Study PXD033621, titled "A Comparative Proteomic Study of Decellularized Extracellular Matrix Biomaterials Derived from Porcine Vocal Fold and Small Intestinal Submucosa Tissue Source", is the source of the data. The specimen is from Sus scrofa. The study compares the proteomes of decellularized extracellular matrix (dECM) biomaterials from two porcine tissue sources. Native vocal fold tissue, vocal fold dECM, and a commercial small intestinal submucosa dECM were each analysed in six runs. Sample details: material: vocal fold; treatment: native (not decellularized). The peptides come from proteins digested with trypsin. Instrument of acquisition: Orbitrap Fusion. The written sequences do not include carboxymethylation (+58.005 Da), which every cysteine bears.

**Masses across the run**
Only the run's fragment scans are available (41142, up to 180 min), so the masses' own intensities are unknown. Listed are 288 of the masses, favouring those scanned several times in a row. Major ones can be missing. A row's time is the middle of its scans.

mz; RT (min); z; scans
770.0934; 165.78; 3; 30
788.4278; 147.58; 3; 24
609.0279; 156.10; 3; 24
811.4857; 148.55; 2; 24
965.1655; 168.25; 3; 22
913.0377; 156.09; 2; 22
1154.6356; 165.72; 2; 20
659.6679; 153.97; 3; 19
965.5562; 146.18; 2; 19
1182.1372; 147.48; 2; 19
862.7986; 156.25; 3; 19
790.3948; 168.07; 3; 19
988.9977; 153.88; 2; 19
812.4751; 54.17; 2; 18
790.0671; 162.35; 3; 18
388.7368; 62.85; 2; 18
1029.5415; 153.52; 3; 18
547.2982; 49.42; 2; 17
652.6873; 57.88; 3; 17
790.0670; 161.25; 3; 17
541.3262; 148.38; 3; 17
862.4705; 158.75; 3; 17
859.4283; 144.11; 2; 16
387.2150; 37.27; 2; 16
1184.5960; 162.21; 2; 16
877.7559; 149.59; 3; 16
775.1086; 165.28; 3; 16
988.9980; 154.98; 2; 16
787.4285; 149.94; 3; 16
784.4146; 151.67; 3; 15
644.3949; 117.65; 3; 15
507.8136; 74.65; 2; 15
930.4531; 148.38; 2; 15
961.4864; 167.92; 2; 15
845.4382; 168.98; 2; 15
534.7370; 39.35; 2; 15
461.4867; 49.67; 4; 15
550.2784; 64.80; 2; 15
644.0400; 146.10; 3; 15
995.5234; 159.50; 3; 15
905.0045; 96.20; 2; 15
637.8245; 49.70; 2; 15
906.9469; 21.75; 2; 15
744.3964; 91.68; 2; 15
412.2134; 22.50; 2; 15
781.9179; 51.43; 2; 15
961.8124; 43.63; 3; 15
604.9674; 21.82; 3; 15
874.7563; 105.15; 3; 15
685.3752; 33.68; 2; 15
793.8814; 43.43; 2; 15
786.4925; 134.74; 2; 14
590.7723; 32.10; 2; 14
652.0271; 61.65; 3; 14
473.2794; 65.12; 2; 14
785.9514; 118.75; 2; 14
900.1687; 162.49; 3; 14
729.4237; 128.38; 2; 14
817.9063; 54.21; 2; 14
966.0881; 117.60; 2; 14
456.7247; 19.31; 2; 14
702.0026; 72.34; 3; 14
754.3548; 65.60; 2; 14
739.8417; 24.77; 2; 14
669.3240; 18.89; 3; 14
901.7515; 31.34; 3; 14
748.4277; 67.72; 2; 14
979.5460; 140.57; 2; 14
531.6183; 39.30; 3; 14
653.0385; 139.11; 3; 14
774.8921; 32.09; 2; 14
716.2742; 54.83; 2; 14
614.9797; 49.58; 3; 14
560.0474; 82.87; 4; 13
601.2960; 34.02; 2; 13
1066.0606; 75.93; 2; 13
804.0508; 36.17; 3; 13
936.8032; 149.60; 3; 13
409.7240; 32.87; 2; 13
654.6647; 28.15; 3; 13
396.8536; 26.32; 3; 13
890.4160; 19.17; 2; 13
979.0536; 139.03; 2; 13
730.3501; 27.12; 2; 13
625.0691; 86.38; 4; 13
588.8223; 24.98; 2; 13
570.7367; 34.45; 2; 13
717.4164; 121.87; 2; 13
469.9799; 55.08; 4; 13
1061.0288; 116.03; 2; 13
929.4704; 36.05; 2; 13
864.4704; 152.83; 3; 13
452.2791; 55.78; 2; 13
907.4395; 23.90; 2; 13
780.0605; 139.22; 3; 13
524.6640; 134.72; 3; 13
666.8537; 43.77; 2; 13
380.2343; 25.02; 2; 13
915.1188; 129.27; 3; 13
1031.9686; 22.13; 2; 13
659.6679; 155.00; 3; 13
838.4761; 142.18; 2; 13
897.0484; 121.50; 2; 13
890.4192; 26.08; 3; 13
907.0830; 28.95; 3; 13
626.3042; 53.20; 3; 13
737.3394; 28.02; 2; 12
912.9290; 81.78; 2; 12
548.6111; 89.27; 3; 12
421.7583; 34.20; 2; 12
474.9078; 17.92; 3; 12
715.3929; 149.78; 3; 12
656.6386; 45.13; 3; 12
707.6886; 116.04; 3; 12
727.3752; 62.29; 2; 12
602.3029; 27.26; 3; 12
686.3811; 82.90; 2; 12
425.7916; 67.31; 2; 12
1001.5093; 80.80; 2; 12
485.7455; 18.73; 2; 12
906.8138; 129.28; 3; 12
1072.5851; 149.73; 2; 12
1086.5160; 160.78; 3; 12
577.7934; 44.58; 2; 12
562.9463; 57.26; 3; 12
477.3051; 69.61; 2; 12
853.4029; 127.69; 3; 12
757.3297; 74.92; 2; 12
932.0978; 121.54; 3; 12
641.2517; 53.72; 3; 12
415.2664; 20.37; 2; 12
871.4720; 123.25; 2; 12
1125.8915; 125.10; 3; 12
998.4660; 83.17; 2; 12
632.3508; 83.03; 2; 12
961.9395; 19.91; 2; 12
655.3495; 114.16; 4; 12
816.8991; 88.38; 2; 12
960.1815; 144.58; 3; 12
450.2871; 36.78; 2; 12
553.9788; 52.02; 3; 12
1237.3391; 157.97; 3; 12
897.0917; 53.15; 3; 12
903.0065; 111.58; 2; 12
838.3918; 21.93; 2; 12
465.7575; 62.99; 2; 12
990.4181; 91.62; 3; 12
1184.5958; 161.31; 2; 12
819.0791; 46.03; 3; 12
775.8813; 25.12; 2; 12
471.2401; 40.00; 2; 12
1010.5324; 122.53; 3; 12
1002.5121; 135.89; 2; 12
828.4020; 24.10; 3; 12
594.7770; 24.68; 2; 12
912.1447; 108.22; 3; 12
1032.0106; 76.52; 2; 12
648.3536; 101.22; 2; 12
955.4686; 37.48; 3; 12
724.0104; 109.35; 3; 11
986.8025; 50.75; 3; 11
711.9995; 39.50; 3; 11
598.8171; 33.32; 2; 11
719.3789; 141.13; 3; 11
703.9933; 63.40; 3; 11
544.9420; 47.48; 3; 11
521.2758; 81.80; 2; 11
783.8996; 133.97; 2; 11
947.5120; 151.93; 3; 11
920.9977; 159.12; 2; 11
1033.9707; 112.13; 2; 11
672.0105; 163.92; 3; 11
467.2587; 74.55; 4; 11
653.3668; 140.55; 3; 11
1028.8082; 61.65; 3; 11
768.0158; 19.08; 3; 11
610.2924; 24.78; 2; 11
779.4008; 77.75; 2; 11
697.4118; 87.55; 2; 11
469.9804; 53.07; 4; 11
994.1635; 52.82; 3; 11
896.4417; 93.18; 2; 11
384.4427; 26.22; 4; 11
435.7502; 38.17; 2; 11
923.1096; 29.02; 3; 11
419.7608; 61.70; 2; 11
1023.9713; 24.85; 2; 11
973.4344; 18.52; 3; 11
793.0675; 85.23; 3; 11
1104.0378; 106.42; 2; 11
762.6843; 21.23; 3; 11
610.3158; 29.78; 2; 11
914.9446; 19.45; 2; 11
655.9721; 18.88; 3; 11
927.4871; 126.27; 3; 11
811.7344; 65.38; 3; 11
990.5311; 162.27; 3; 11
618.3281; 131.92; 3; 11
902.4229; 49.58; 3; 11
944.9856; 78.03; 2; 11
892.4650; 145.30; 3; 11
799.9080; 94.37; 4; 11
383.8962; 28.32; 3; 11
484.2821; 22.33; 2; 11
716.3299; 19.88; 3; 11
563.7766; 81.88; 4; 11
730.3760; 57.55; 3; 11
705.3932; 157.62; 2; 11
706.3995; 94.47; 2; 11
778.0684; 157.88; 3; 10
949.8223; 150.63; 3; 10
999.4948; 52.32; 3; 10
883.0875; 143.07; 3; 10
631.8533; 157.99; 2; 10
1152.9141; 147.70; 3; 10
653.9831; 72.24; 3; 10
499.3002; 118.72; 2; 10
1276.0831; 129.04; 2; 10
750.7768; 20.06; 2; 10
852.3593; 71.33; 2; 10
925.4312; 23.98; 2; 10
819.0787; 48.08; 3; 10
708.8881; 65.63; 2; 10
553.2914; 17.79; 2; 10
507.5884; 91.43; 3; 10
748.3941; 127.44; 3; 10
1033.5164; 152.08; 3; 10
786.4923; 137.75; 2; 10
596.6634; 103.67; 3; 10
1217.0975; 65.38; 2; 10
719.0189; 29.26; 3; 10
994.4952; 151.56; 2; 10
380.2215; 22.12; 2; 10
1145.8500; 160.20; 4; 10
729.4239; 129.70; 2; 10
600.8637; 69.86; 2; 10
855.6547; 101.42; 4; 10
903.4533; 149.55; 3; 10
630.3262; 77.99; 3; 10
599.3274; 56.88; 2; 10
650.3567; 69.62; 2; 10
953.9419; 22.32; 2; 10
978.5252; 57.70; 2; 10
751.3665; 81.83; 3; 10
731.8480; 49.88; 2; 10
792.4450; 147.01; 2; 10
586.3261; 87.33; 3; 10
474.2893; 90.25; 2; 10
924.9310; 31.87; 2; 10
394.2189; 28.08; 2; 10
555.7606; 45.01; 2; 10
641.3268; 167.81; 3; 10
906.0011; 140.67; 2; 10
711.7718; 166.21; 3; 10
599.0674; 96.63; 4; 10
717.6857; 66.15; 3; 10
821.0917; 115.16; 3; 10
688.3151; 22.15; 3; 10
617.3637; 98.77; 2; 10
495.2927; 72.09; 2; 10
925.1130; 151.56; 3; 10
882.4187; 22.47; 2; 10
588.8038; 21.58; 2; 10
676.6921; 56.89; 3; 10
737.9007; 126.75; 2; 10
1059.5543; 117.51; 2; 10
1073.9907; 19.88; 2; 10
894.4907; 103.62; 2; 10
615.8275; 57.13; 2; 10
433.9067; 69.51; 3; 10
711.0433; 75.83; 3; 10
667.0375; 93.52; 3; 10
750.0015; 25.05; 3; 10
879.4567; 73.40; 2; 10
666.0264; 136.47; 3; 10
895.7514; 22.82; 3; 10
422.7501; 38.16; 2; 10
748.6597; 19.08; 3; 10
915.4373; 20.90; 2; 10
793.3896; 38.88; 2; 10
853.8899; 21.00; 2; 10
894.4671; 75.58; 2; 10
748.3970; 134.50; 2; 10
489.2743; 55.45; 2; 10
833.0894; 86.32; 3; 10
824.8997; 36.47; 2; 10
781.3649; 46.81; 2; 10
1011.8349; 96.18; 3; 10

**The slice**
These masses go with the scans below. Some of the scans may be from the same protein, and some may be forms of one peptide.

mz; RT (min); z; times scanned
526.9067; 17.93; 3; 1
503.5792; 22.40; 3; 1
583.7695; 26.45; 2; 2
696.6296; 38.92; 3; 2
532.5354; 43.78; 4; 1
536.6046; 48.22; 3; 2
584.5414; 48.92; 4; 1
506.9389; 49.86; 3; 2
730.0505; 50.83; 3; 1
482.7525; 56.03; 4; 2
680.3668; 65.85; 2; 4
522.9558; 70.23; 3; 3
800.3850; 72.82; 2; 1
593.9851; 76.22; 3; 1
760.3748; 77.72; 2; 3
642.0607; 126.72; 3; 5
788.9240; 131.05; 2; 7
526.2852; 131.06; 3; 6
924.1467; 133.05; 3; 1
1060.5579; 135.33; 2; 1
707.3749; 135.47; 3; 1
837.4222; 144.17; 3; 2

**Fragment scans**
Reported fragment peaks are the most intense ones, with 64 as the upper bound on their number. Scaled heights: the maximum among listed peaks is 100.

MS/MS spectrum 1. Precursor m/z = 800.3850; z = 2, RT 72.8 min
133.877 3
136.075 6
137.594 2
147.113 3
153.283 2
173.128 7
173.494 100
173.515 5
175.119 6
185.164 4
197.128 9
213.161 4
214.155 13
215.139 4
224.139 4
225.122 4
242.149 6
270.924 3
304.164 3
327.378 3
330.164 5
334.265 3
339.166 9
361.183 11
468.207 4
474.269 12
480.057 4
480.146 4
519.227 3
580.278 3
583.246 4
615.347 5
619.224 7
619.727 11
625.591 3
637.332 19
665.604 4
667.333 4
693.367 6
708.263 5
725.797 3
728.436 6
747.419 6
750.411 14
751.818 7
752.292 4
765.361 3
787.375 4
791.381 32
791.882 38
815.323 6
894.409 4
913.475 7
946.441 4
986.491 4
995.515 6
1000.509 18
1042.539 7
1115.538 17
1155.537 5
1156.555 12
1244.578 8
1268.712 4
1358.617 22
Ranked matches:
* QLNEN(+0.98)SYLYLGER: almost certain
Source protein: Ceruloplasmin (I3VKE6)
Annotation: 136.075 -> immonium Y | 175.119 -> y1 | 214.155 -> a2 | 224.139 -> b2-H2O | 225.122 -> b2-NH3 | 242.149 -> b2 | 304.164 -> y2 | 339.166 -> b3-NH3 | 361.183 -> y3 | 468.207 -> b4-NH3 | 474.269 -> y4 | 637.332 -> y5 | 750.411 -> y6 | 791.381 -> precursor-H2O++ | 791.882 -> precursor-NH3++ | 913.475 -> y7 | 1000.509 -> y8 | 1115.538 -> y9 | 1244.578 -> y10 | 1358.617 -> y11

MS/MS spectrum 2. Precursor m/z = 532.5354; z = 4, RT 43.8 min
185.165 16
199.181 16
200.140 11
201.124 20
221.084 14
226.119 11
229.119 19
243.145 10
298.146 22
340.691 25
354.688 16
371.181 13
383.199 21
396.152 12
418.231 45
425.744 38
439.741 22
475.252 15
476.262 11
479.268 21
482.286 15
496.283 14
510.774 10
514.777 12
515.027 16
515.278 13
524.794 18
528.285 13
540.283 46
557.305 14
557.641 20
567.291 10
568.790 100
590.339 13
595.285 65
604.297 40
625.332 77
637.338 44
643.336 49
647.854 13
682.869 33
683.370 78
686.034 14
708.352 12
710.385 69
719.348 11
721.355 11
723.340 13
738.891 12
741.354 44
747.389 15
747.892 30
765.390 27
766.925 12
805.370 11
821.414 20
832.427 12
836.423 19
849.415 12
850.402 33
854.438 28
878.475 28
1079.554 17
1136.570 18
Ranked matches:
* AKEEHLGILGPQLHADVGDK: almost certain
Source protein: Ceruloplasmin (I3VKE6)
Annotation: 200.140 -> b2 | 226.119 -> PQ internal | 298.146 -> b5++ | 354.688 -> b6++ | 371.181 -> y7++ | 383.199 -> b7++ | 396.152 -> EEH internal | 418.231 -> y4 | 439.741 -> b8++ | 476.262 -> PQLH internal | 496.283 -> b9++ | 514.777 -> y19++++ | 515.027 -> y19++++ isotope | 515.278 -> y19++++ 2nd isotope | 524.794 -> b10++ | 528.285 -> precursor-NH3++++ | 540.283 -> y10++ | 557.305 -> y16+++ | 557.641 -> y16+++ isotope | 567.291 -> a5 | 568.790 -> y11++ | 595.285 -> b5 | 604.297 -> y6 | 625.332 -> y12++ | 643.336 -> y18+++ | 686.034 -> y19+++ | 710.385 -> y14++ | 723.340 -> y7-H2O | 741.354 -> y7 | 765.390 -> b7 | 766.925 -> y15++ | 836.423 -> y8-H2O | 854.438 -> y8 | 878.475 -> b8 | 1079.554 -> y10 | 1136.570 -> y11

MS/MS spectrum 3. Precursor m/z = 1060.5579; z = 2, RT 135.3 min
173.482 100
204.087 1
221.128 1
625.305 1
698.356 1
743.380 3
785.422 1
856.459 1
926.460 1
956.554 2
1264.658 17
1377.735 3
Ranked matches:
* LAACVNLIPQITSIYEWK: about even
Source protein: Protein CutA (CUTA, A0A8D0JKC2), if the peptide is right
Annotation: 625.305 -> y4 | 743.380 -> b7 | 856.459 -> b8 | 926.460 -> y7 | 1264.658 -> y10 | 1377.735 -> y11

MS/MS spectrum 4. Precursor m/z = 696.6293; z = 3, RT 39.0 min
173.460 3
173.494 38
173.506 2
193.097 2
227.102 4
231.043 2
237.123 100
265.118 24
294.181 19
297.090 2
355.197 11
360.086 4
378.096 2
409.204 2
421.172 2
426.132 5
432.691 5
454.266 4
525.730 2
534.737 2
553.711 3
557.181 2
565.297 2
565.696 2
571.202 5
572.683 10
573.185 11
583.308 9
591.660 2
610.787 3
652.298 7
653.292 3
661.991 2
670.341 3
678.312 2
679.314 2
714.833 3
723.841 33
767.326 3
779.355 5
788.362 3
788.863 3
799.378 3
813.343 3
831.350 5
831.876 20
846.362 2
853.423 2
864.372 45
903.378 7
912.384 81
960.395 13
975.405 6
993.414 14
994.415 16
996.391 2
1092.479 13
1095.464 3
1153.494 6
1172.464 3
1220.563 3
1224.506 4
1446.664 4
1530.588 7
Ranked matches:
* TYCSEPEKVEPDNEDFK: almost certain
Source protein: Ceruloplasmin (I3VKE6)
Annotation: 227.102 -> EP internal | 237.123 -> a2 | 265.118 -> b2 | 294.181 -> y2 | 355.197 -> PEK internal | 360.086 -> CSE-H2O internal | 378.096 -> CSE internal | 409.204 -> y3 | 426.132 -> b3 | 432.691 -> y7++ | 454.266 -> PEKV internal | 571.202 -> PDNED internal | 583.308 -> PEKVE internal | 610.787 -> y10++ | 652.298 -> y5 | 714.833 -> y12-H2O++ | 723.841 -> y12++ | 767.326 -> y6 | 779.355 -> y13-H2O++ | 788.362 -> y13++ | 788.863 -> y13++ isotope | 831.876 -> y14++ | 846.362 -> y7-H2O | 864.372 -> y7 | 903.378 -> y15-H2O++ | 912.384 -> y15++ | 975.405 -> y8-H2O | 993.414 -> y8 | 994.415 -> y8 isotope | 996.391 -> b8 | 1092.479 -> y9 | 1095.464 -> b9 | 1220.563 -> y10 | 1224.506 -> b10 | 1446.664 -> y12

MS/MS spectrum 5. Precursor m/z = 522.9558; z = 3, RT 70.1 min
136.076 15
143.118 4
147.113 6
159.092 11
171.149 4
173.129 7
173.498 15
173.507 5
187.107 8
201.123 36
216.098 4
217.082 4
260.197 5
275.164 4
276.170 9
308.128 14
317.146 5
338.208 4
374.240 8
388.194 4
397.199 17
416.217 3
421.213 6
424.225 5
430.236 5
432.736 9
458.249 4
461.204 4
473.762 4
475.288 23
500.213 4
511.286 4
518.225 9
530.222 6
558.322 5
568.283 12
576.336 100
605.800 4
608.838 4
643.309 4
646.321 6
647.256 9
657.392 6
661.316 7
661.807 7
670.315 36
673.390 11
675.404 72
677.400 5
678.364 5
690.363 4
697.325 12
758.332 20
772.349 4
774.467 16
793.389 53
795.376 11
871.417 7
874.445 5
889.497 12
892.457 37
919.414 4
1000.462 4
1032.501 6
Ranked matches:
* FKGPFTDVVTTNLK: almost certain
Source protein: Vesicle-associated membrane protein-associated protein A (VAPA, A0A5G2RB73)
Annotation: 147.113 -> y1 | 173.129 -> VT-CO internal | 201.123 -> VT internal | 216.098 -> TN internal | 217.082 -> TD internal | 260.197 -> y2 | 276.170 -> b2 | 317.146 -> TTN internal | 338.208 -> y6++ | 374.240 -> y3 | 388.194 -> b7-H2O++ | 397.199 -> b7++ | 416.217 -> VTTN internal | 461.204 -> PFTD internal | 475.288 -> y4 | 558.322 -> y5-H2O | 576.336 -> y5 | 608.838 -> y11-H2O++ | 657.392 -> y6-H2O | 675.404 -> y6 | 678.364 -> b6 | 774.467 -> y7 | 793.389 -> b7 | 874.445 -> b8-H2O | 889.497 -> y8 | 892.457 -> b8

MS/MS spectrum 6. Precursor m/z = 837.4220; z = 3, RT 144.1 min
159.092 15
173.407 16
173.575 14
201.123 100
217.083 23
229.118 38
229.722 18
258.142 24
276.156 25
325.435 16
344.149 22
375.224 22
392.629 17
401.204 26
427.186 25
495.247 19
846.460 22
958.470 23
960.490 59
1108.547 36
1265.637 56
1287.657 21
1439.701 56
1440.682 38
Ranked matches:
* DLDTLATDLISSGTFNTEQIVEK: highly likely
Source protein: Spectrin alpha chain, erythrocytic 1 (SPTA1, A0A8D1I5R7)
Annotation: 201.123 -> a2 | 217.083 -> DT internal | 229.118 -> b2 | 258.142 -> y2-H2O | 276.156 -> y2 | 344.149 -> b3 | 375.224 -> y3 | 401.204 -> DTLA internal | 427.186 -> b4-H2O | 846.460 -> y7 | 958.470 -> b9 | 960.490 -> y8 | 1265.637 -> y11 | 1439.701 -> y13

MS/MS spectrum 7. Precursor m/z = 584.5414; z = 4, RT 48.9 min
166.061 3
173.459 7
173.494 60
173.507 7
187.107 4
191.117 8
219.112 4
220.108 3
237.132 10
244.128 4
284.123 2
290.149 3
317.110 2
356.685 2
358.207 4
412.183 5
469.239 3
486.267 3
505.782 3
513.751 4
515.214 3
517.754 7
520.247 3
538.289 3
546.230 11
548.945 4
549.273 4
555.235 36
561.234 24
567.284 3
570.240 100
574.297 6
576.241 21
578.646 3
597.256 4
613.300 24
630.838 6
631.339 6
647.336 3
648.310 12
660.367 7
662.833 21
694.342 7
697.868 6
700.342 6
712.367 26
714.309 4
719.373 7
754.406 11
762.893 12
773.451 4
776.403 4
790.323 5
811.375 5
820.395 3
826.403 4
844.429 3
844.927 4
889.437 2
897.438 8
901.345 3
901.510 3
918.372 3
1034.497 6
Ranked matches:
* VHPGEQYTYILHANPEQGPGK: almost certain
Source protein: Ceruloplasmin (I3VKE6)
Annotation: 187.107 -> y2-NH3 | 237.132 -> b2 | 284.123 -> PGE internal | 356.685 -> y7++ | 358.207 -> y4 | 412.183 -> PGEQ internal | 469.239 -> y5-NH3 | 486.267 -> y5 | 517.754 -> y10++ | 520.247 -> b5 | 574.297 -> y11++ | 630.838 -> y12++ | 631.339 -> y12++ isotope | 648.310 -> b6 | 694.342 -> y7-H2O | 700.342 -> y19+++ | 712.367 -> y7 | 762.893 -> y14++ | 811.375 -> b7 | 826.403 -> y8 | 844.429 -> y15++ | 844.927 -> y15++ isotope | 897.438 -> y9 | 1034.497 -> y10

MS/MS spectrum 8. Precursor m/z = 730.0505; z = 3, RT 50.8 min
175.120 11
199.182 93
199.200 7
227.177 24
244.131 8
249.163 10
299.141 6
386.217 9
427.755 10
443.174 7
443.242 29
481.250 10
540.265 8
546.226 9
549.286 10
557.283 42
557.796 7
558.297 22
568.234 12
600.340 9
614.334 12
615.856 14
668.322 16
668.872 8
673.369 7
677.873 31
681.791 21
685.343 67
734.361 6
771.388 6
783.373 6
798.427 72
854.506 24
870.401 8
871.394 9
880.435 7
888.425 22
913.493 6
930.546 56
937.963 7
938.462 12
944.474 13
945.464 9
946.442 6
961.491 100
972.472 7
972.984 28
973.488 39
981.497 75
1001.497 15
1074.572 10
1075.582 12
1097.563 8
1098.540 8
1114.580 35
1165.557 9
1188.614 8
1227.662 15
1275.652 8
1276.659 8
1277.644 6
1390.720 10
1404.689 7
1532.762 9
Ranked matches:
* LISVDKEQSNIYLQNGPNR: almost certain
Source protein: Ceruloplasmin (I3VKE6)
Annotation: 175.120 -> y1 | 199.182 -> a2 | 227.177 -> b2 | 244.131 -> DK internal | 386.217 -> y3 | 443.242 -> y4 | 481.250 -> y8++ | 549.286 -> b10-NH3++ | 557.283 -> y5 | 557.796 -> b10++ | 614.334 -> b11++ | 668.322 -> y6-NH3 | 685.343 -> y6 | 798.427 -> y7 | 913.493 -> b8 | 937.963 -> y16++ | 938.462 -> y16++ isotope | 944.474 -> y8-NH3 | 961.491 -> y8 | 972.472 -> y17-H2O++ | 972.984 -> y17-NH3++ | 973.488 -> y17-NH3++ isotope | 981.497 -> y17++ | 1074.572 -> y9 | 1075.582 -> y9 isotope | 1097.563 -> b10-NH3 | 1114.580 -> b10 | 1188.614 -> y10 | 1227.662 -> b11 | 1275.652 -> y11 | 1276.659 -> y11 isotope | 1390.720 -> b12 | 1532.762 -> y13

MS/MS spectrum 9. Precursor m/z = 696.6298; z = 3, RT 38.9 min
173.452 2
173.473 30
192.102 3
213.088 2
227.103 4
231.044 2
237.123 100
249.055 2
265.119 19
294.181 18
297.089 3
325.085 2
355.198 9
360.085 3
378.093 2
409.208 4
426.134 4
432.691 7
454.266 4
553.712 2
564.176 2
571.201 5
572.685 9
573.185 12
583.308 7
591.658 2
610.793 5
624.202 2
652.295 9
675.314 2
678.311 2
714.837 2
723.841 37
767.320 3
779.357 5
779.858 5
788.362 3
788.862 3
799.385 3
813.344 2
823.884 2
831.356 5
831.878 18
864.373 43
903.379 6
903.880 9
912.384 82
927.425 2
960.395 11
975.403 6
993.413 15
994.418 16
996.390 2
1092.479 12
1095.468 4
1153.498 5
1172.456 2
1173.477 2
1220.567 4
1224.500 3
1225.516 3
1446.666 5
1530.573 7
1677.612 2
Same precursor as scan 4 and at about the same time. Recurring here: scan 4's y8, y9, y10++, y12, y12++, y13++, y14++ and y15++.
Ranked matches:
* TYCSEPEKVEPDNEDFK: almost certain
Source protein: Ceruloplasmin (I3VKE6)
Annotation: 213.088 -> PD internal | 227.103 -> EP internal | 231.044 -> CS-H2O internal | 237.123 -> a2 | 249.055 -> CS internal | 265.119 -> b2 | 294.181 -> y2 | 297.089 -> YC-CO internal | 325.085 -> YC internal | 355.198 -> PEK internal | 409.208 -> y3 | 426.134 -> b3 | 432.691 -> y7++ | 454.266 -> PEKV internal | 571.201 -> PDNED internal | 583.308 -> PEKVE internal | 610.793 -> y10++ | 624.202 -> b5-H2O | 652.295 -> y5 | 675.314 -> y11++ | 714.837 -> y12-H2O++ | 723.841 -> y12++ | 767.320 -> y6 | 779.357 -> y13-H2O++ | 779.858 -> y13-H2O++ isotope | 788.362 -> y13++ | 788.862 -> y13++ isotope | 831.878 -> y14++ | 864.373 -> y7 | 903.379 -> y15-H2O++ | 903.880 -> y15-NH3++ | 912.384 -> y15++ | 975.403 -> y8-H2O | 993.413 -> y8 | 994.418 -> y8 isotope | 996.390 -> b8 | 1092.479 -> y9 | 1095.468 -> b9 | 1224.500 -> b10 | 1446.666 -> y12

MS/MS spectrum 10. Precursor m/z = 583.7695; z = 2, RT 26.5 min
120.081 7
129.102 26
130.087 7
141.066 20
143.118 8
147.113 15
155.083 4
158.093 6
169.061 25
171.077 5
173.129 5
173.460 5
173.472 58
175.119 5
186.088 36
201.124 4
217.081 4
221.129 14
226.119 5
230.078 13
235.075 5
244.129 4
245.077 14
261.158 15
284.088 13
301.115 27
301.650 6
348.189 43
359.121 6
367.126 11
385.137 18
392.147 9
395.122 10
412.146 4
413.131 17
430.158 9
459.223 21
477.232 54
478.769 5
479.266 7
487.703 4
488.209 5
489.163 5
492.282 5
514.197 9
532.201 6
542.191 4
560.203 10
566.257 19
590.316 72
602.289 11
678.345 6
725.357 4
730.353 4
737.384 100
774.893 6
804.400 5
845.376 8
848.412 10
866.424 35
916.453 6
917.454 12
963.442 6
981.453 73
Ranked matches:
* ANDEFIESNK: almost certain
Source protein: Ceruloplasmin (I3VKE6)
Annotation: 120.081 -> immonium F | 129.102 -> y1-H2O | 130.087 -> y1-NH3 | 147.113 -> y1 | 158.093 -> a2 | 169.061 -> b2-NH3 | 186.088 -> b2 | 217.081 -> ES internal | 230.078 -> ND internal | 244.129 -> y2-NH3 | 245.077 -> DE internal | 261.158 -> y2 | 284.088 -> b3-NH3 | 301.115 -> b3 | 348.189 -> y3 | 359.121 -> NDE internal | 392.147 -> DEF internal | 412.146 -> b4-H2O | 413.131 -> b4-NH3 | 430.158 -> b4 | 459.223 -> y4-H2O | 477.232 -> y4 | 560.203 -> b5-NH3 | 590.316 -> y5 | 737.384 -> y6 | 848.412 -> y7-H2O | 866.424 -> y7 | 963.442 -> y8-H2O | 981.453 -> y8

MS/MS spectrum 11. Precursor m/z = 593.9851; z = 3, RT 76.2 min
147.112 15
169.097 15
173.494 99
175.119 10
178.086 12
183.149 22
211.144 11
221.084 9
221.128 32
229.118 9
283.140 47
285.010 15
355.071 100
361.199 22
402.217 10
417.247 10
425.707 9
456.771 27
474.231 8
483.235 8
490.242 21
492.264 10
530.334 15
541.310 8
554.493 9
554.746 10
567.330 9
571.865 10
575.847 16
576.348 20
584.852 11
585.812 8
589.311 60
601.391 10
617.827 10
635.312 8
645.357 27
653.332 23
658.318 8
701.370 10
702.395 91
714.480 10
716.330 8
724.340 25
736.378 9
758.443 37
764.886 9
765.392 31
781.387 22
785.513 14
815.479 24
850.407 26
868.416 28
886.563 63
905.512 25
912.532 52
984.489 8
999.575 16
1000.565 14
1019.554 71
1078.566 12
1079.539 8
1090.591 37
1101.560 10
Ranked matches:
* VEHSSLQSPILVEWR: almost certain
Source protein: SLA class II histocompatibility antigen, DQ haplotype D beta chain (P15983)
Annotation: 175.119 -> y1 | 229.118 -> b2 | 361.199 -> y2 | 425.707 -> b8-H2O++ | 456.771 -> y7++ | 474.231 -> b9-H2O++ | 483.235 -> b9++ | 490.242 -> y3 | 589.311 -> y4 | 635.312 -> b6-H2O | 653.332 -> b6 | 701.370 -> b13-H2O++ | 702.395 -> y5 | 781.387 -> b7 | 815.479 -> y6 | 850.407 -> b8-H2O | 868.416 -> b8 | 912.532 -> y7 | 999.575 -> y8 | 1078.566 -> b10

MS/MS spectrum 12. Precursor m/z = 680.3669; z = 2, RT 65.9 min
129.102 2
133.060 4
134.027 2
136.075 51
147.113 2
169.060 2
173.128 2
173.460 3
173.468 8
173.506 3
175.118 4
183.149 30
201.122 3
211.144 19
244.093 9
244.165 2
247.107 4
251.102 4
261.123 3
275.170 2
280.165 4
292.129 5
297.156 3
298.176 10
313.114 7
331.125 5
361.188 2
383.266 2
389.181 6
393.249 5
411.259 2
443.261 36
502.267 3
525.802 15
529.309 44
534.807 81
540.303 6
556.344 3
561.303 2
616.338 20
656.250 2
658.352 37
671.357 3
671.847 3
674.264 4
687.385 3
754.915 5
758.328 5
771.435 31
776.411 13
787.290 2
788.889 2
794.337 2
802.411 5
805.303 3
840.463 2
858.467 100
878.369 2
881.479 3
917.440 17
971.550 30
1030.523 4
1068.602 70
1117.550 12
Ranked matches:
* GAYPLSIEPTGVR: almost certain
Source protein: Ceruloplasmin (I3VKE6)
Annotation: 136.075 -> immonium Y | 173.128 -> LS-CO internal | 175.118 -> y1 | 183.149 -> PL-CO internal | 201.122 -> LS internal | 211.144 -> PL internal | 261.123 -> YP internal | 280.165 -> PLS-H2O internal | 292.129 -> b3 | 298.176 -> PLS internal | 361.188 -> a4 | 389.181 -> b4 | 411.259 -> PLSI internal | 502.267 -> b5 | 525.802 -> y10-H2O++ | 529.309 -> y5 | 534.807 -> y10++ | 540.303 -> PLSIE internal | 616.338 -> y11++ | 658.352 -> y6 | 671.357 -> precursor-H2O++ | 671.847 -> precursor-NH3++ | 771.435 -> y7 | 840.463 -> y8-H2O | 858.467 -> y8 | 971.550 -> y9 | 1068.602 -> y10

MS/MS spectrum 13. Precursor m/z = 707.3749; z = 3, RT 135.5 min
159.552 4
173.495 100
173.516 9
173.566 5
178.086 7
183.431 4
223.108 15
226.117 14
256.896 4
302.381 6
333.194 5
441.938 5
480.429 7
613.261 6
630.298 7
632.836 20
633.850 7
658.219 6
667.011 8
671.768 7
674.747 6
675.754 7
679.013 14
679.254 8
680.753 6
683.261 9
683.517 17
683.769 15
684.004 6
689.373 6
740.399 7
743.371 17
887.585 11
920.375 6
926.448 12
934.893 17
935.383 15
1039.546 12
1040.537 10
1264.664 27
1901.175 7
Ranked matches:
* LAACVNLIPQITSIYEWK: highly likely
Source protein: Protein CutA (CUTA, A0A8D0JKC2)
Annotation: 223.108 -> y3-NH3++ | 333.194 -> y2 | 613.261 -> b6-NH3 | 630.298 -> b6 | 632.836 -> y10++ | 689.373 -> y11++ | 743.371 -> b7 | 926.448 -> y7 | 1039.546 -> y8 | 1264.664 -> y10

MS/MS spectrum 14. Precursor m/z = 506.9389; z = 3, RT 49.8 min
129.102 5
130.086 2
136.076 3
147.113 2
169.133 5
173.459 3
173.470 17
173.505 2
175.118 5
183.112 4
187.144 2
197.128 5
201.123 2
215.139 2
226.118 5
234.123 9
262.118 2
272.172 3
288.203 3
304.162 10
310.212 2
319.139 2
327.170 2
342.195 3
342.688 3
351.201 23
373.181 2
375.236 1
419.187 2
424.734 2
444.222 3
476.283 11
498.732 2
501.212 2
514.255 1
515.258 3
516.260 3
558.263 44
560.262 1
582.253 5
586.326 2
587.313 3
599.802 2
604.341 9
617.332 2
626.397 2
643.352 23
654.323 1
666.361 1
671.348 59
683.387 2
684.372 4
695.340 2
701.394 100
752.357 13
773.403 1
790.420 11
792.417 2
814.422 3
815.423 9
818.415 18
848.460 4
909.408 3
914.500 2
Ranked matches:
* RDTANLFPQTSLR: almost certain
Source protein: Ceruloplasmin (I3VKE6)
Annotation: 175.118 -> y1 | 183.112 -> SL-H2O internal | 201.123 -> SL internal | 226.118 -> PQ internal | 288.203 -> y2 | 327.170 -> b6-H2O++ | 342.195 -> y6-H2O++ | 342.688 -> y6-NH3++ | 351.201 -> y6++ | 373.181 -> b3 | 375.236 -> y3 | 424.734 -> y7++ | 444.222 -> b4 | 476.283 -> y4 | 558.263 -> b5 | 586.326 -> y5-H2O | 587.313 -> y5-NH3 | 604.341 -> y5 | 643.352 -> a6 | 654.323 -> b6-NH3 | 671.348 -> b6 | 683.387 -> y6-H2O | 684.372 -> y6-NH3 | 701.394 -> y6 | 790.420 -> a7 | 818.415 -> b7 | 848.460 -> y7

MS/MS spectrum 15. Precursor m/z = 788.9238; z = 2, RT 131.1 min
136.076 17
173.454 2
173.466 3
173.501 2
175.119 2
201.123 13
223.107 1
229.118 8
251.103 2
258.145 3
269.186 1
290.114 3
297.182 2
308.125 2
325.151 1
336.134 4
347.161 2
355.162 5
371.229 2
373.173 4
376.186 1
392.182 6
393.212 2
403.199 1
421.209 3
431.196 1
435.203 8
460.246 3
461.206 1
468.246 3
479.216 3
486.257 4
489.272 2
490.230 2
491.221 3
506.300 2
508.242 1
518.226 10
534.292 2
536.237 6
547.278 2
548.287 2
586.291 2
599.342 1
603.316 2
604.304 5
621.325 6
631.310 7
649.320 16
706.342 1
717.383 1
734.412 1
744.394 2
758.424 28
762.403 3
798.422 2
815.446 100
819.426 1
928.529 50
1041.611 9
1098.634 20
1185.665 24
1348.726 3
Ranked matches:
* DLYSGLIGPLIVCR: almost certain
Source protein: Ceruloplasmin (I3VKE6)
Annotation: 136.076 -> immonium Y | 175.119 -> y1 | 201.123 -> a2 | 223.107 -> YS-CO internal | 229.118 -> b2 | 251.103 -> YS internal | 258.145 -> SGL internal | 290.114 -> YSG-H2O internal | 308.125 -> YSG internal | 336.134 -> y2 | 371.229 -> SGLI internal | 392.182 -> b3 | 421.209 -> LYSG internal | 435.203 -> y3 | 461.206 -> b4-H2O | 479.216 -> b4 | 508.242 -> a5 | 518.226 -> b5-H2O | 536.237 -> b5 | 548.287 -> y4 | 621.325 -> a6 | 631.310 -> b6-H2O | 649.320 -> b6 | 734.412 -> a7 | 744.394 -> b7-H2O | 758.424 -> y6 | 762.403 -> b7 | 798.422 -> y7-NH3 | 815.446 -> y7 | 819.426 -> b8 | 928.529 -> y8 | 1041.611 -> y9 | 1098.634 -> y10 | 1185.665 -> y11 | 1348.726 -> y12

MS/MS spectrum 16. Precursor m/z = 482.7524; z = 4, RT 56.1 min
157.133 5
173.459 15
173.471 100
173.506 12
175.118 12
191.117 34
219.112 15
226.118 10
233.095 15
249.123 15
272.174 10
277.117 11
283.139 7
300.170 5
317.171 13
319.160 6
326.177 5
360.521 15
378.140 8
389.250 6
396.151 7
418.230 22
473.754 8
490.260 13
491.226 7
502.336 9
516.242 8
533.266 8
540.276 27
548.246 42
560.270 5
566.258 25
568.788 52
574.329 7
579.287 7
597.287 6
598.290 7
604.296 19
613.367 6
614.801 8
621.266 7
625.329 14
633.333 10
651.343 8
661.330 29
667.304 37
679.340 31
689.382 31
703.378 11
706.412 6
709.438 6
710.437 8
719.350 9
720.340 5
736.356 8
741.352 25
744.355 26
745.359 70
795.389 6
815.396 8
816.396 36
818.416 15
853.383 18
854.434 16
Compared with scan 2, the neutral mass is about 199.13 Da lighter. Recurring here: scan 2's y4, y6, y7, y8, y10++, y11++ and y12++. Shifted by that mass: scan 2's b5 to 396.151 (b3 here), b7 to 566.258 (b5 here), b8 to 679.340 (b6 here).
Ranked matches:
* EEHLGILGPQLHADVGDK: almost certain
Source protein: Ceruloplasmin (I3VKE6)
Annotation: 283.139 -> GPQ internal | 319.160 -> y3 | 360.521 -> y10+++ | 378.140 -> b3-H2O | 396.151 -> b3 | 418.230 -> y4 | 473.754 -> b9++ | 491.226 -> b4-H2O | 540.276 -> y10++ | 548.246 -> b5-H2O | 560.270 -> y11-NH3++ | 566.258 -> b5 | 568.788 -> y11++ | 604.296 -> y6 | 625.329 -> y12++ | 651.343 -> a6 | 661.330 -> b6-H2O | 679.340 -> b6 | 741.352 -> y7 | 854.434 -> y8

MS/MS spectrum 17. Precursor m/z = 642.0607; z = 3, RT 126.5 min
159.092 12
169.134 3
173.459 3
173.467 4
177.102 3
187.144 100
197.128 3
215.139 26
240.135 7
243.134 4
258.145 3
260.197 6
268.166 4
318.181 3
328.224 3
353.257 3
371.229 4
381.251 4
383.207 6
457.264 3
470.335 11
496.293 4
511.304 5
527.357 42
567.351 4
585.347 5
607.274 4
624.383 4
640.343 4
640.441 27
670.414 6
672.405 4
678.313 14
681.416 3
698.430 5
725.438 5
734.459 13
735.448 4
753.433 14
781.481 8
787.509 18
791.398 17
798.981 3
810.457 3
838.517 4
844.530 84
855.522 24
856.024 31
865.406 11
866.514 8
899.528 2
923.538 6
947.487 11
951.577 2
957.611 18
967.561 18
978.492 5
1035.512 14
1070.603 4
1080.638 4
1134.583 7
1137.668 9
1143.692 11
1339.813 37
Ranked matches:
* TIIEKPVWLGFLGPIIK: almost certain
Source protein: Ceruloplasmin (I3VKE6)
Annotation: 159.092 -> immonium W | 187.144 -> y3++ | 197.128 -> b2-H2O | 215.139 -> b2 | 240.135 -> EK-H2O internal | 243.134 -> IE internal | 258.145 -> EK internal | 260.197 -> y2 | 268.166 -> LGP internal | 318.181 -> LGF internal | 328.224 -> b3 | 371.229 -> IEK internal | 381.251 -> LGPI internal | 383.207 -> PVW internal | 457.264 -> b4 | 470.335 -> y4 | 496.293 -> PVWL internal | 511.304 -> KPVW internal | 527.357 -> y5 | 567.351 -> b5-H2O | 640.441 -> y6 | 670.414 -> y12++ | 734.459 -> y13++ | 781.481 -> b7 | 787.509 -> y7 | 798.981 -> y14++ | 844.530 -> y8 | 855.522 -> y15++ | 856.024 -> y15++ isotope | 957.611 -> y9 | 967.561 -> b8 | 1080.638 -> b9 | 1137.668 -> b10 | 1143.692 -> y10 | 1339.813 -> y12

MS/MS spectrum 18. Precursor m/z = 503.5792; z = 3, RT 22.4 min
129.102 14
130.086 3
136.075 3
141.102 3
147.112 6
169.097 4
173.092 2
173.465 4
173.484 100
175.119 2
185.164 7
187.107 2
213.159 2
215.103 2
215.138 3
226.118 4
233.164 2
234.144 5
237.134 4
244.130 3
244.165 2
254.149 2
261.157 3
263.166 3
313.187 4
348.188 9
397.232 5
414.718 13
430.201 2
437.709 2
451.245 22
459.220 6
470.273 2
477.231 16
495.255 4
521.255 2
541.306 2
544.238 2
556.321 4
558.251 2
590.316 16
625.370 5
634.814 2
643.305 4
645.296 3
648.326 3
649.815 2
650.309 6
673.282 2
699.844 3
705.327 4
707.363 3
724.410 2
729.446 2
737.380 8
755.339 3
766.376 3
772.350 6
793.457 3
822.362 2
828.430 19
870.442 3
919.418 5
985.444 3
Relative to scan 10, this peptide measures about 342.19 Da heavier. Shared peaks include that scan's y1, y2, y3, y4, y5 and y6. Shifted by that mass: that scan's b3 to 643.305 (b6 here), b4 to 772.350 (b7 here).
Ranked matches:
* VDKANDEFIESNK: almost certain
Source protein: Ceruloplasmin (I3VKE6)
Annotation: 129.102 -> y1-H2O | 130.086 -> y1-NH3 | 147.112 -> y1 | 187.107 -> a2 | 215.103 -> b2 | 244.130 -> y2-NH3 | 261.157 -> y2 | 348.188 -> y3 | 459.220 -> y4-H2O | 477.231 -> y4 | 590.316 -> y5 | 643.305 -> b6 | 705.327 -> y12++ | 737.380 -> y6 | 772.350 -> b7 | 919.418 -> b8

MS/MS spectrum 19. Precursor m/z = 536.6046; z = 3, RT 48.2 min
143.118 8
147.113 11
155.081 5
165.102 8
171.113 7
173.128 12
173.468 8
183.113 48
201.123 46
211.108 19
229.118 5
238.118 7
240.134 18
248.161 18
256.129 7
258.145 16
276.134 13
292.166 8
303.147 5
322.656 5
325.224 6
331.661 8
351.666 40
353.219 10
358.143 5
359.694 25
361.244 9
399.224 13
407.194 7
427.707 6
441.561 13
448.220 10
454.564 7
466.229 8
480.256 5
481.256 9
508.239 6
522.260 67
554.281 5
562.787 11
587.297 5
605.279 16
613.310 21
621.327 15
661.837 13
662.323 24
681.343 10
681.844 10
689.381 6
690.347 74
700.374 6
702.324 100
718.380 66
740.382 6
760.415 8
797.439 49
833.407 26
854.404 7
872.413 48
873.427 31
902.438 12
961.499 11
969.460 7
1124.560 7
Ranked matches:
* EVGPTYKDPVCLTK: almost certain
Source protein: Ceruloplasmin (I3VKE6)
Annotation: 147.113 -> y1 | 155.081 -> GP internal | 201.123 -> a2 | 211.108 -> b2-H2O | 229.118 -> b2 | 238.118 -> GPT-H2O internal | 248.161 -> y2 | 256.129 -> GPT internal | 258.145 -> a3 | 292.166 -> YK internal | 358.143 -> PVC internal | 359.694 -> y6++ | 361.244 -> y3 | 407.194 -> YKD internal | 441.561 -> y11+++ | 466.229 -> b5-H2O | 481.256 -> y8++ | 508.239 -> TYKD internal | 522.260 -> y4 | 562.787 -> y9++ | 613.310 -> y10++ | 621.327 -> y5 | 661.837 -> y11++ | 681.343 -> y12-H2O++ | 681.844 -> y12-H2O++ isotope | 690.347 -> y12++ | 700.374 -> y6-H2O | 718.380 -> y6 | 833.407 -> y7 | 872.413 -> b8-H2O | 961.499 -> y8 | 969.460 -> b9-H2O | 1124.560 -> y9

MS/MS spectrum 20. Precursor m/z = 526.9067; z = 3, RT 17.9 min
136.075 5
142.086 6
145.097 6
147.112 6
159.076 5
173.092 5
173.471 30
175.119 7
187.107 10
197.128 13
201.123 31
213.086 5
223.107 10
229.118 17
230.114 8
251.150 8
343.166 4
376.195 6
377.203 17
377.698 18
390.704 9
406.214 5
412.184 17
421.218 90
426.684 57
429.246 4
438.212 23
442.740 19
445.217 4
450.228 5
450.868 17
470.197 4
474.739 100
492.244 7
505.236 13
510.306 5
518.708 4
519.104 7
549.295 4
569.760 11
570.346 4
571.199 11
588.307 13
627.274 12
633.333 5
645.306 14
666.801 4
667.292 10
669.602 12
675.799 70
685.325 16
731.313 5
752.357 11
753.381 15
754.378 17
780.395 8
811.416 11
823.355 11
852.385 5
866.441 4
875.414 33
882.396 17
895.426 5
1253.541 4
Ranked matches:
* VEPDNEDFKESNR: almost certain
Source protein: Ceruloplasmin (I3VKE6)
Annotation: 175.119 -> y1 | 201.123 -> a2 | 229.118 -> b2 | 376.195 -> y3 | 390.704 -> y6++ | 450.868 -> y11+++ | 492.244 -> FKES internal | 505.236 -> y4 | 569.760 -> y9++ | 571.199 -> PDNED internal | 627.274 -> y10++ | 633.333 -> y5 | 666.801 -> y11-H2O++ | 667.292 -> y11-NH3++ | 675.799 -> y11++ | 731.313 -> y12-H2O++ | 780.395 -> y6 | 895.426 -> y7 | 1253.541 -> y10

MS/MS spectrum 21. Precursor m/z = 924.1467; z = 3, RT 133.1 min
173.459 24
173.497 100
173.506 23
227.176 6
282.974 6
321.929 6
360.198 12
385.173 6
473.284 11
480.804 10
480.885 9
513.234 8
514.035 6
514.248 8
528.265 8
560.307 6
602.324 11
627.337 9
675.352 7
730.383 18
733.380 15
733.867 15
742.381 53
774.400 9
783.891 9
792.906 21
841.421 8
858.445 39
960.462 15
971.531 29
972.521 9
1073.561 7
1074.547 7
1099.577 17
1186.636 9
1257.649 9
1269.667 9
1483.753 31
Ranked matches:
* VADDLLFEGLLTPEGTQIQQELNAR: almost certain
Source protein: Spectrin alpha chain, erythrocytic 1 (SPTA1, A0A8D1I5R7)
Annotation: 227.176 -> LL internal | 360.198 -> y3 | 385.173 -> TPEG internal | 473.284 -> y4 | 513.234 -> PEGTQ internal | 514.248 -> b5 | 602.324 -> y5 | 627.337 -> b6 | 730.383 -> y6 | 733.380 -> y13-H2O++ | 733.867 -> y13-NH3++ | 742.381 -> y13++ | 774.400 -> b7 | 783.891 -> y14-H2O++ | 792.906 -> y14++ | 841.421 -> y7-NH3 | 858.445 -> y7 | 960.462 -> b9 | 971.531 -> y8 | 1073.561 -> b10 | 1099.577 -> y9 | 1186.636 -> b11 | 1257.649 -> y11 | 1269.667 -> b12-H2O | 1483.753 -> y13

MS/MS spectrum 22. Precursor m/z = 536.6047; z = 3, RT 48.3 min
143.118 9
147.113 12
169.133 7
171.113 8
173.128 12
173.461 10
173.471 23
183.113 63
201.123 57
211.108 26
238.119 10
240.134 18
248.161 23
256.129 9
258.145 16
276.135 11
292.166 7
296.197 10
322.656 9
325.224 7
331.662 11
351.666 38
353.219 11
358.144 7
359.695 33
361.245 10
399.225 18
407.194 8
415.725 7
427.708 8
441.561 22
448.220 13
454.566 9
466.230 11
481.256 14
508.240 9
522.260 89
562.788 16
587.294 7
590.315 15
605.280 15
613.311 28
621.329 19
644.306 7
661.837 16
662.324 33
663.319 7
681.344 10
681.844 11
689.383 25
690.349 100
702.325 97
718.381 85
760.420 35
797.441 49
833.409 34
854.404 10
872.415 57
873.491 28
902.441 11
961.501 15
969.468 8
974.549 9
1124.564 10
The same precursor as scan 19 and at about the same time. Shared peaks include scan 19's y8, y8++, y9, y9++, y10++, y11++, y11+++ and y12++.
Ranked matches:
* EVGPTYKDPVCLTK: almost certain
Source protein: Ceruloplasmin (I3VKE6)
Annotation: 147.113 -> y1 | 201.123 -> a2 | 211.108 -> b2-H2O | 238.119 -> GPT-H2O internal | 248.161 -> y2 | 256.129 -> GPT internal | 258.145 -> a3 | 292.166 -> YK internal | 358.144 -> PVC internal | 359.695 -> y6++ | 361.245 -> y3 | 407.194 -> YKD internal | 441.561 -> y11+++ | 466.230 -> b5-H2O | 481.256 -> y8++ | 508.240 -> TYKD internal | 522.260 -> y4 | 562.788 -> y9++ | 613.311 -> y10++ | 621.329 -> y5 | 661.837 -> y11++ | 681.344 -> y12-H2O++ | 681.844 -> y12-H2O++ isotope | 690.349 -> y12++ | 718.381 -> y6 | 833.409 -> y7 | 872.415 -> b8-H2O | 961.501 -> y8 | 969.468 -> b9-H2O | 1124.564 -> y9

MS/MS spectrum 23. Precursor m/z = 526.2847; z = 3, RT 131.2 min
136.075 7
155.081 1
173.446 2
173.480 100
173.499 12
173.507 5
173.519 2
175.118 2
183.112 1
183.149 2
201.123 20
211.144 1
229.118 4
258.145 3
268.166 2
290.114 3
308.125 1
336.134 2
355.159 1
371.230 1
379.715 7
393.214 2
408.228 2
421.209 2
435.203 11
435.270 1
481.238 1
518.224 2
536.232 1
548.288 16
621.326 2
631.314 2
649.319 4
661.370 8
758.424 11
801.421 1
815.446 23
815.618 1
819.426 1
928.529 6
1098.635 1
The same neutral mass as scan 15, in a different charge state and at about the same time. Shared peaks include scan 15's y1, y2, y3, y4, y6, y7, y8 and y10.
Ranked matches:
* DLYSGLIGPLIVCR: almost certain
Source protein: Ceruloplasmin (I3VKE6)
Annotation: 136.075 -> immonium Y | 155.081 -> GP internal | 175.118 -> y1 | 183.149 -> PL-CO internal | 201.123 -> a2 | 211.144 -> PL internal | 229.118 -> b2 | 258.145 -> SGL internal | 268.166 -> IGP internal | 290.114 -> YSG-H2O internal | 308.125 -> YSG internal | 336.134 -> y2 | 371.230 -> SGLI internal | 379.715 -> y6++ | 408.228 -> y7++ | 421.209 -> LYSG internal | 435.203 -> y3 | 518.224 -> b5-H2O | 536.232 -> b5 | 548.288 -> y4 | 621.326 -> a6 | 631.314 -> b6-H2O | 649.319 -> b6 | 661.370 -> y5 | 758.424 -> y6 | 801.421 -> b8-H2O | 815.446 -> y7 | 819.426 -> b8 | 928.529 -> y8 | 1098.635 -> y10

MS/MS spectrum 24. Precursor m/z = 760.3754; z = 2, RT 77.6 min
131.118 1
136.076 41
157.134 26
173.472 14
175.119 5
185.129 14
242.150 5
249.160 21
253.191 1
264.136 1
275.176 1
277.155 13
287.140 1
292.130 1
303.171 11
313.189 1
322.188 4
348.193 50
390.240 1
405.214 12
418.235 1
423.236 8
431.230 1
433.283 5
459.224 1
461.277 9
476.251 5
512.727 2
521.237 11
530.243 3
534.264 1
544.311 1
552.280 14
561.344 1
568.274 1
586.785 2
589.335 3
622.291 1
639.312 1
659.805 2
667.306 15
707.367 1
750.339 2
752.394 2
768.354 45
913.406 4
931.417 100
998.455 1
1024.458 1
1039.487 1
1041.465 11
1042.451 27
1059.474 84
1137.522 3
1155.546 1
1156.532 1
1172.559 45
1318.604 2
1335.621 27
Ranked matches:
* AIYLQYTDETFR: almost certain
Source protein: Ceruloplasmin (I3VKE6)
Annotation: 136.076 -> immonium Y | 157.134 -> a2 | 175.119 -> y1 | 185.129 -> b2 | 242.150 -> LQ internal | 249.160 -> IY-CO internal | 264.136 -> QY-CO internal | 277.155 -> IY internal | 292.130 -> QY internal | 322.188 -> y2 | 348.193 -> b3 | 390.240 -> IYL internal | 405.214 -> YLQ internal | 423.236 -> y3 | 433.283 -> a4 | 461.277 -> b4 | 521.237 -> y8-H2O++ | 530.243 -> y8++ | 534.264 -> y4-H2O | 552.280 -> y4 | 561.344 -> a5 | 568.274 -> YLQY internal | 586.785 -> y9++ | 589.335 -> b5 | 659.805 -> y10-NH3++ | 667.306 -> y5 | 750.339 -> y6-H2O | 752.394 -> b6 | 768.354 -> y6 | 913.406 -> y7-H2O | 931.417 -> y7 | 1041.465 -> y8-H2O | 1042.451 -> y8-NH3 | 1059.474 -> y8 | 1172.559 -> y9 | 1318.604 -> y10-NH3 | 1335.621 -> y10

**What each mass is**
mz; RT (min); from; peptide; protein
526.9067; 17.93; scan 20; VEPDNEDFKESNR; Ceruloplasmin (I3VKE6)
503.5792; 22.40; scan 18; VDKANDEFIESNK; Ceruloplasmin (I3VKE6)
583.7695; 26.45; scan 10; ANDEFIESNK; Ceruloplasmin (I3VKE6)
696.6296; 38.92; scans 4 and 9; TYCSEPEKVEPDNEDFK; Ceruloplasmin (I3VKE6)
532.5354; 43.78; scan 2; AKEEHLGILGPQLHADVGDK; Ceruloplasmin (I3VKE6)
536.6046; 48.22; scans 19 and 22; EVGPTYKDPVCLTK; Ceruloplasmin (I3VKE6)
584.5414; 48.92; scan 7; VHPGEQYTYILHANPEQGPGK; Ceruloplasmin (I3VKE6)
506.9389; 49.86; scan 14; RDTANLFPQTSLR; Ceruloplasmin (I3VKE6)
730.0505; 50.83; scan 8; LISVDKEQSNIYLQNGPNR; Ceruloplasmin (I3VKE6)
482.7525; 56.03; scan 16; EEHLGILGPQLHADVGDK; Ceruloplasmin (I3VKE6)
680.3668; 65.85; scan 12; GAYPLSIEPTGVR; Ceruloplasmin (I3VKE6)
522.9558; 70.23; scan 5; FKGPFTDVVTTNLK; VAPA
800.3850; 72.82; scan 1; QLNEN(+0.98)SYLYLGER; Ceruloplasmin (I3VKE6)
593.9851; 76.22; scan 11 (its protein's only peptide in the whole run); VEHSSLQSPILVEWR; SLA class II histocompatibility antigen, DQ haplotype D beta chain (P15983) (rests on one peptide)
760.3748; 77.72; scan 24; AIYLQYTDETFR; Ceruloplasmin (I3VKE6)
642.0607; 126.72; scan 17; TIIEKPVWLGFLGPIIK; Ceruloplasmin (I3VKE6)
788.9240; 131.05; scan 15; DLYSGLIGPLIVCR; Ceruloplasmin (I3VKE6)
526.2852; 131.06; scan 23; DLYSGLIGPLIVCR; Ceruloplasmin (I3VKE6)
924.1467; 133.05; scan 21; VADDLLFEGLLTPEGTQIQQELNAR; SPTA1
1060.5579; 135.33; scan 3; LAACVNLIPQITSIYEWK (uncertain); CUTA, if the peptide is right
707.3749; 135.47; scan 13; LAACVNLIPQITSIYEWK; CUTA
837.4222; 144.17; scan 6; DLDTLATDLISSGTFNTEQIVEK; SPTA1

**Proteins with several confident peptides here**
- Scans 1, 2, 4, 7, 8, 9, 10, 12, 14, 15, 16, 17, 18, 19, 20, 22, 23 and 24: 15 peptides of Ceruloplasmin (I3VKE6). These scans cover residues 44-62, 70-98, 149-169, 238-258, 469-481, 524-537, 672-684, 720-732, 800-819, 888-901 and 945-957 of its 1100 residues.
- Scans 6 and 21: 2 peptides of Spectrin alpha chain, erythrocytic 1 (SPTA1, A0A8D1I5R7). These scans cover residues 1140-1164 and 1665-1687 of its 2417 residues.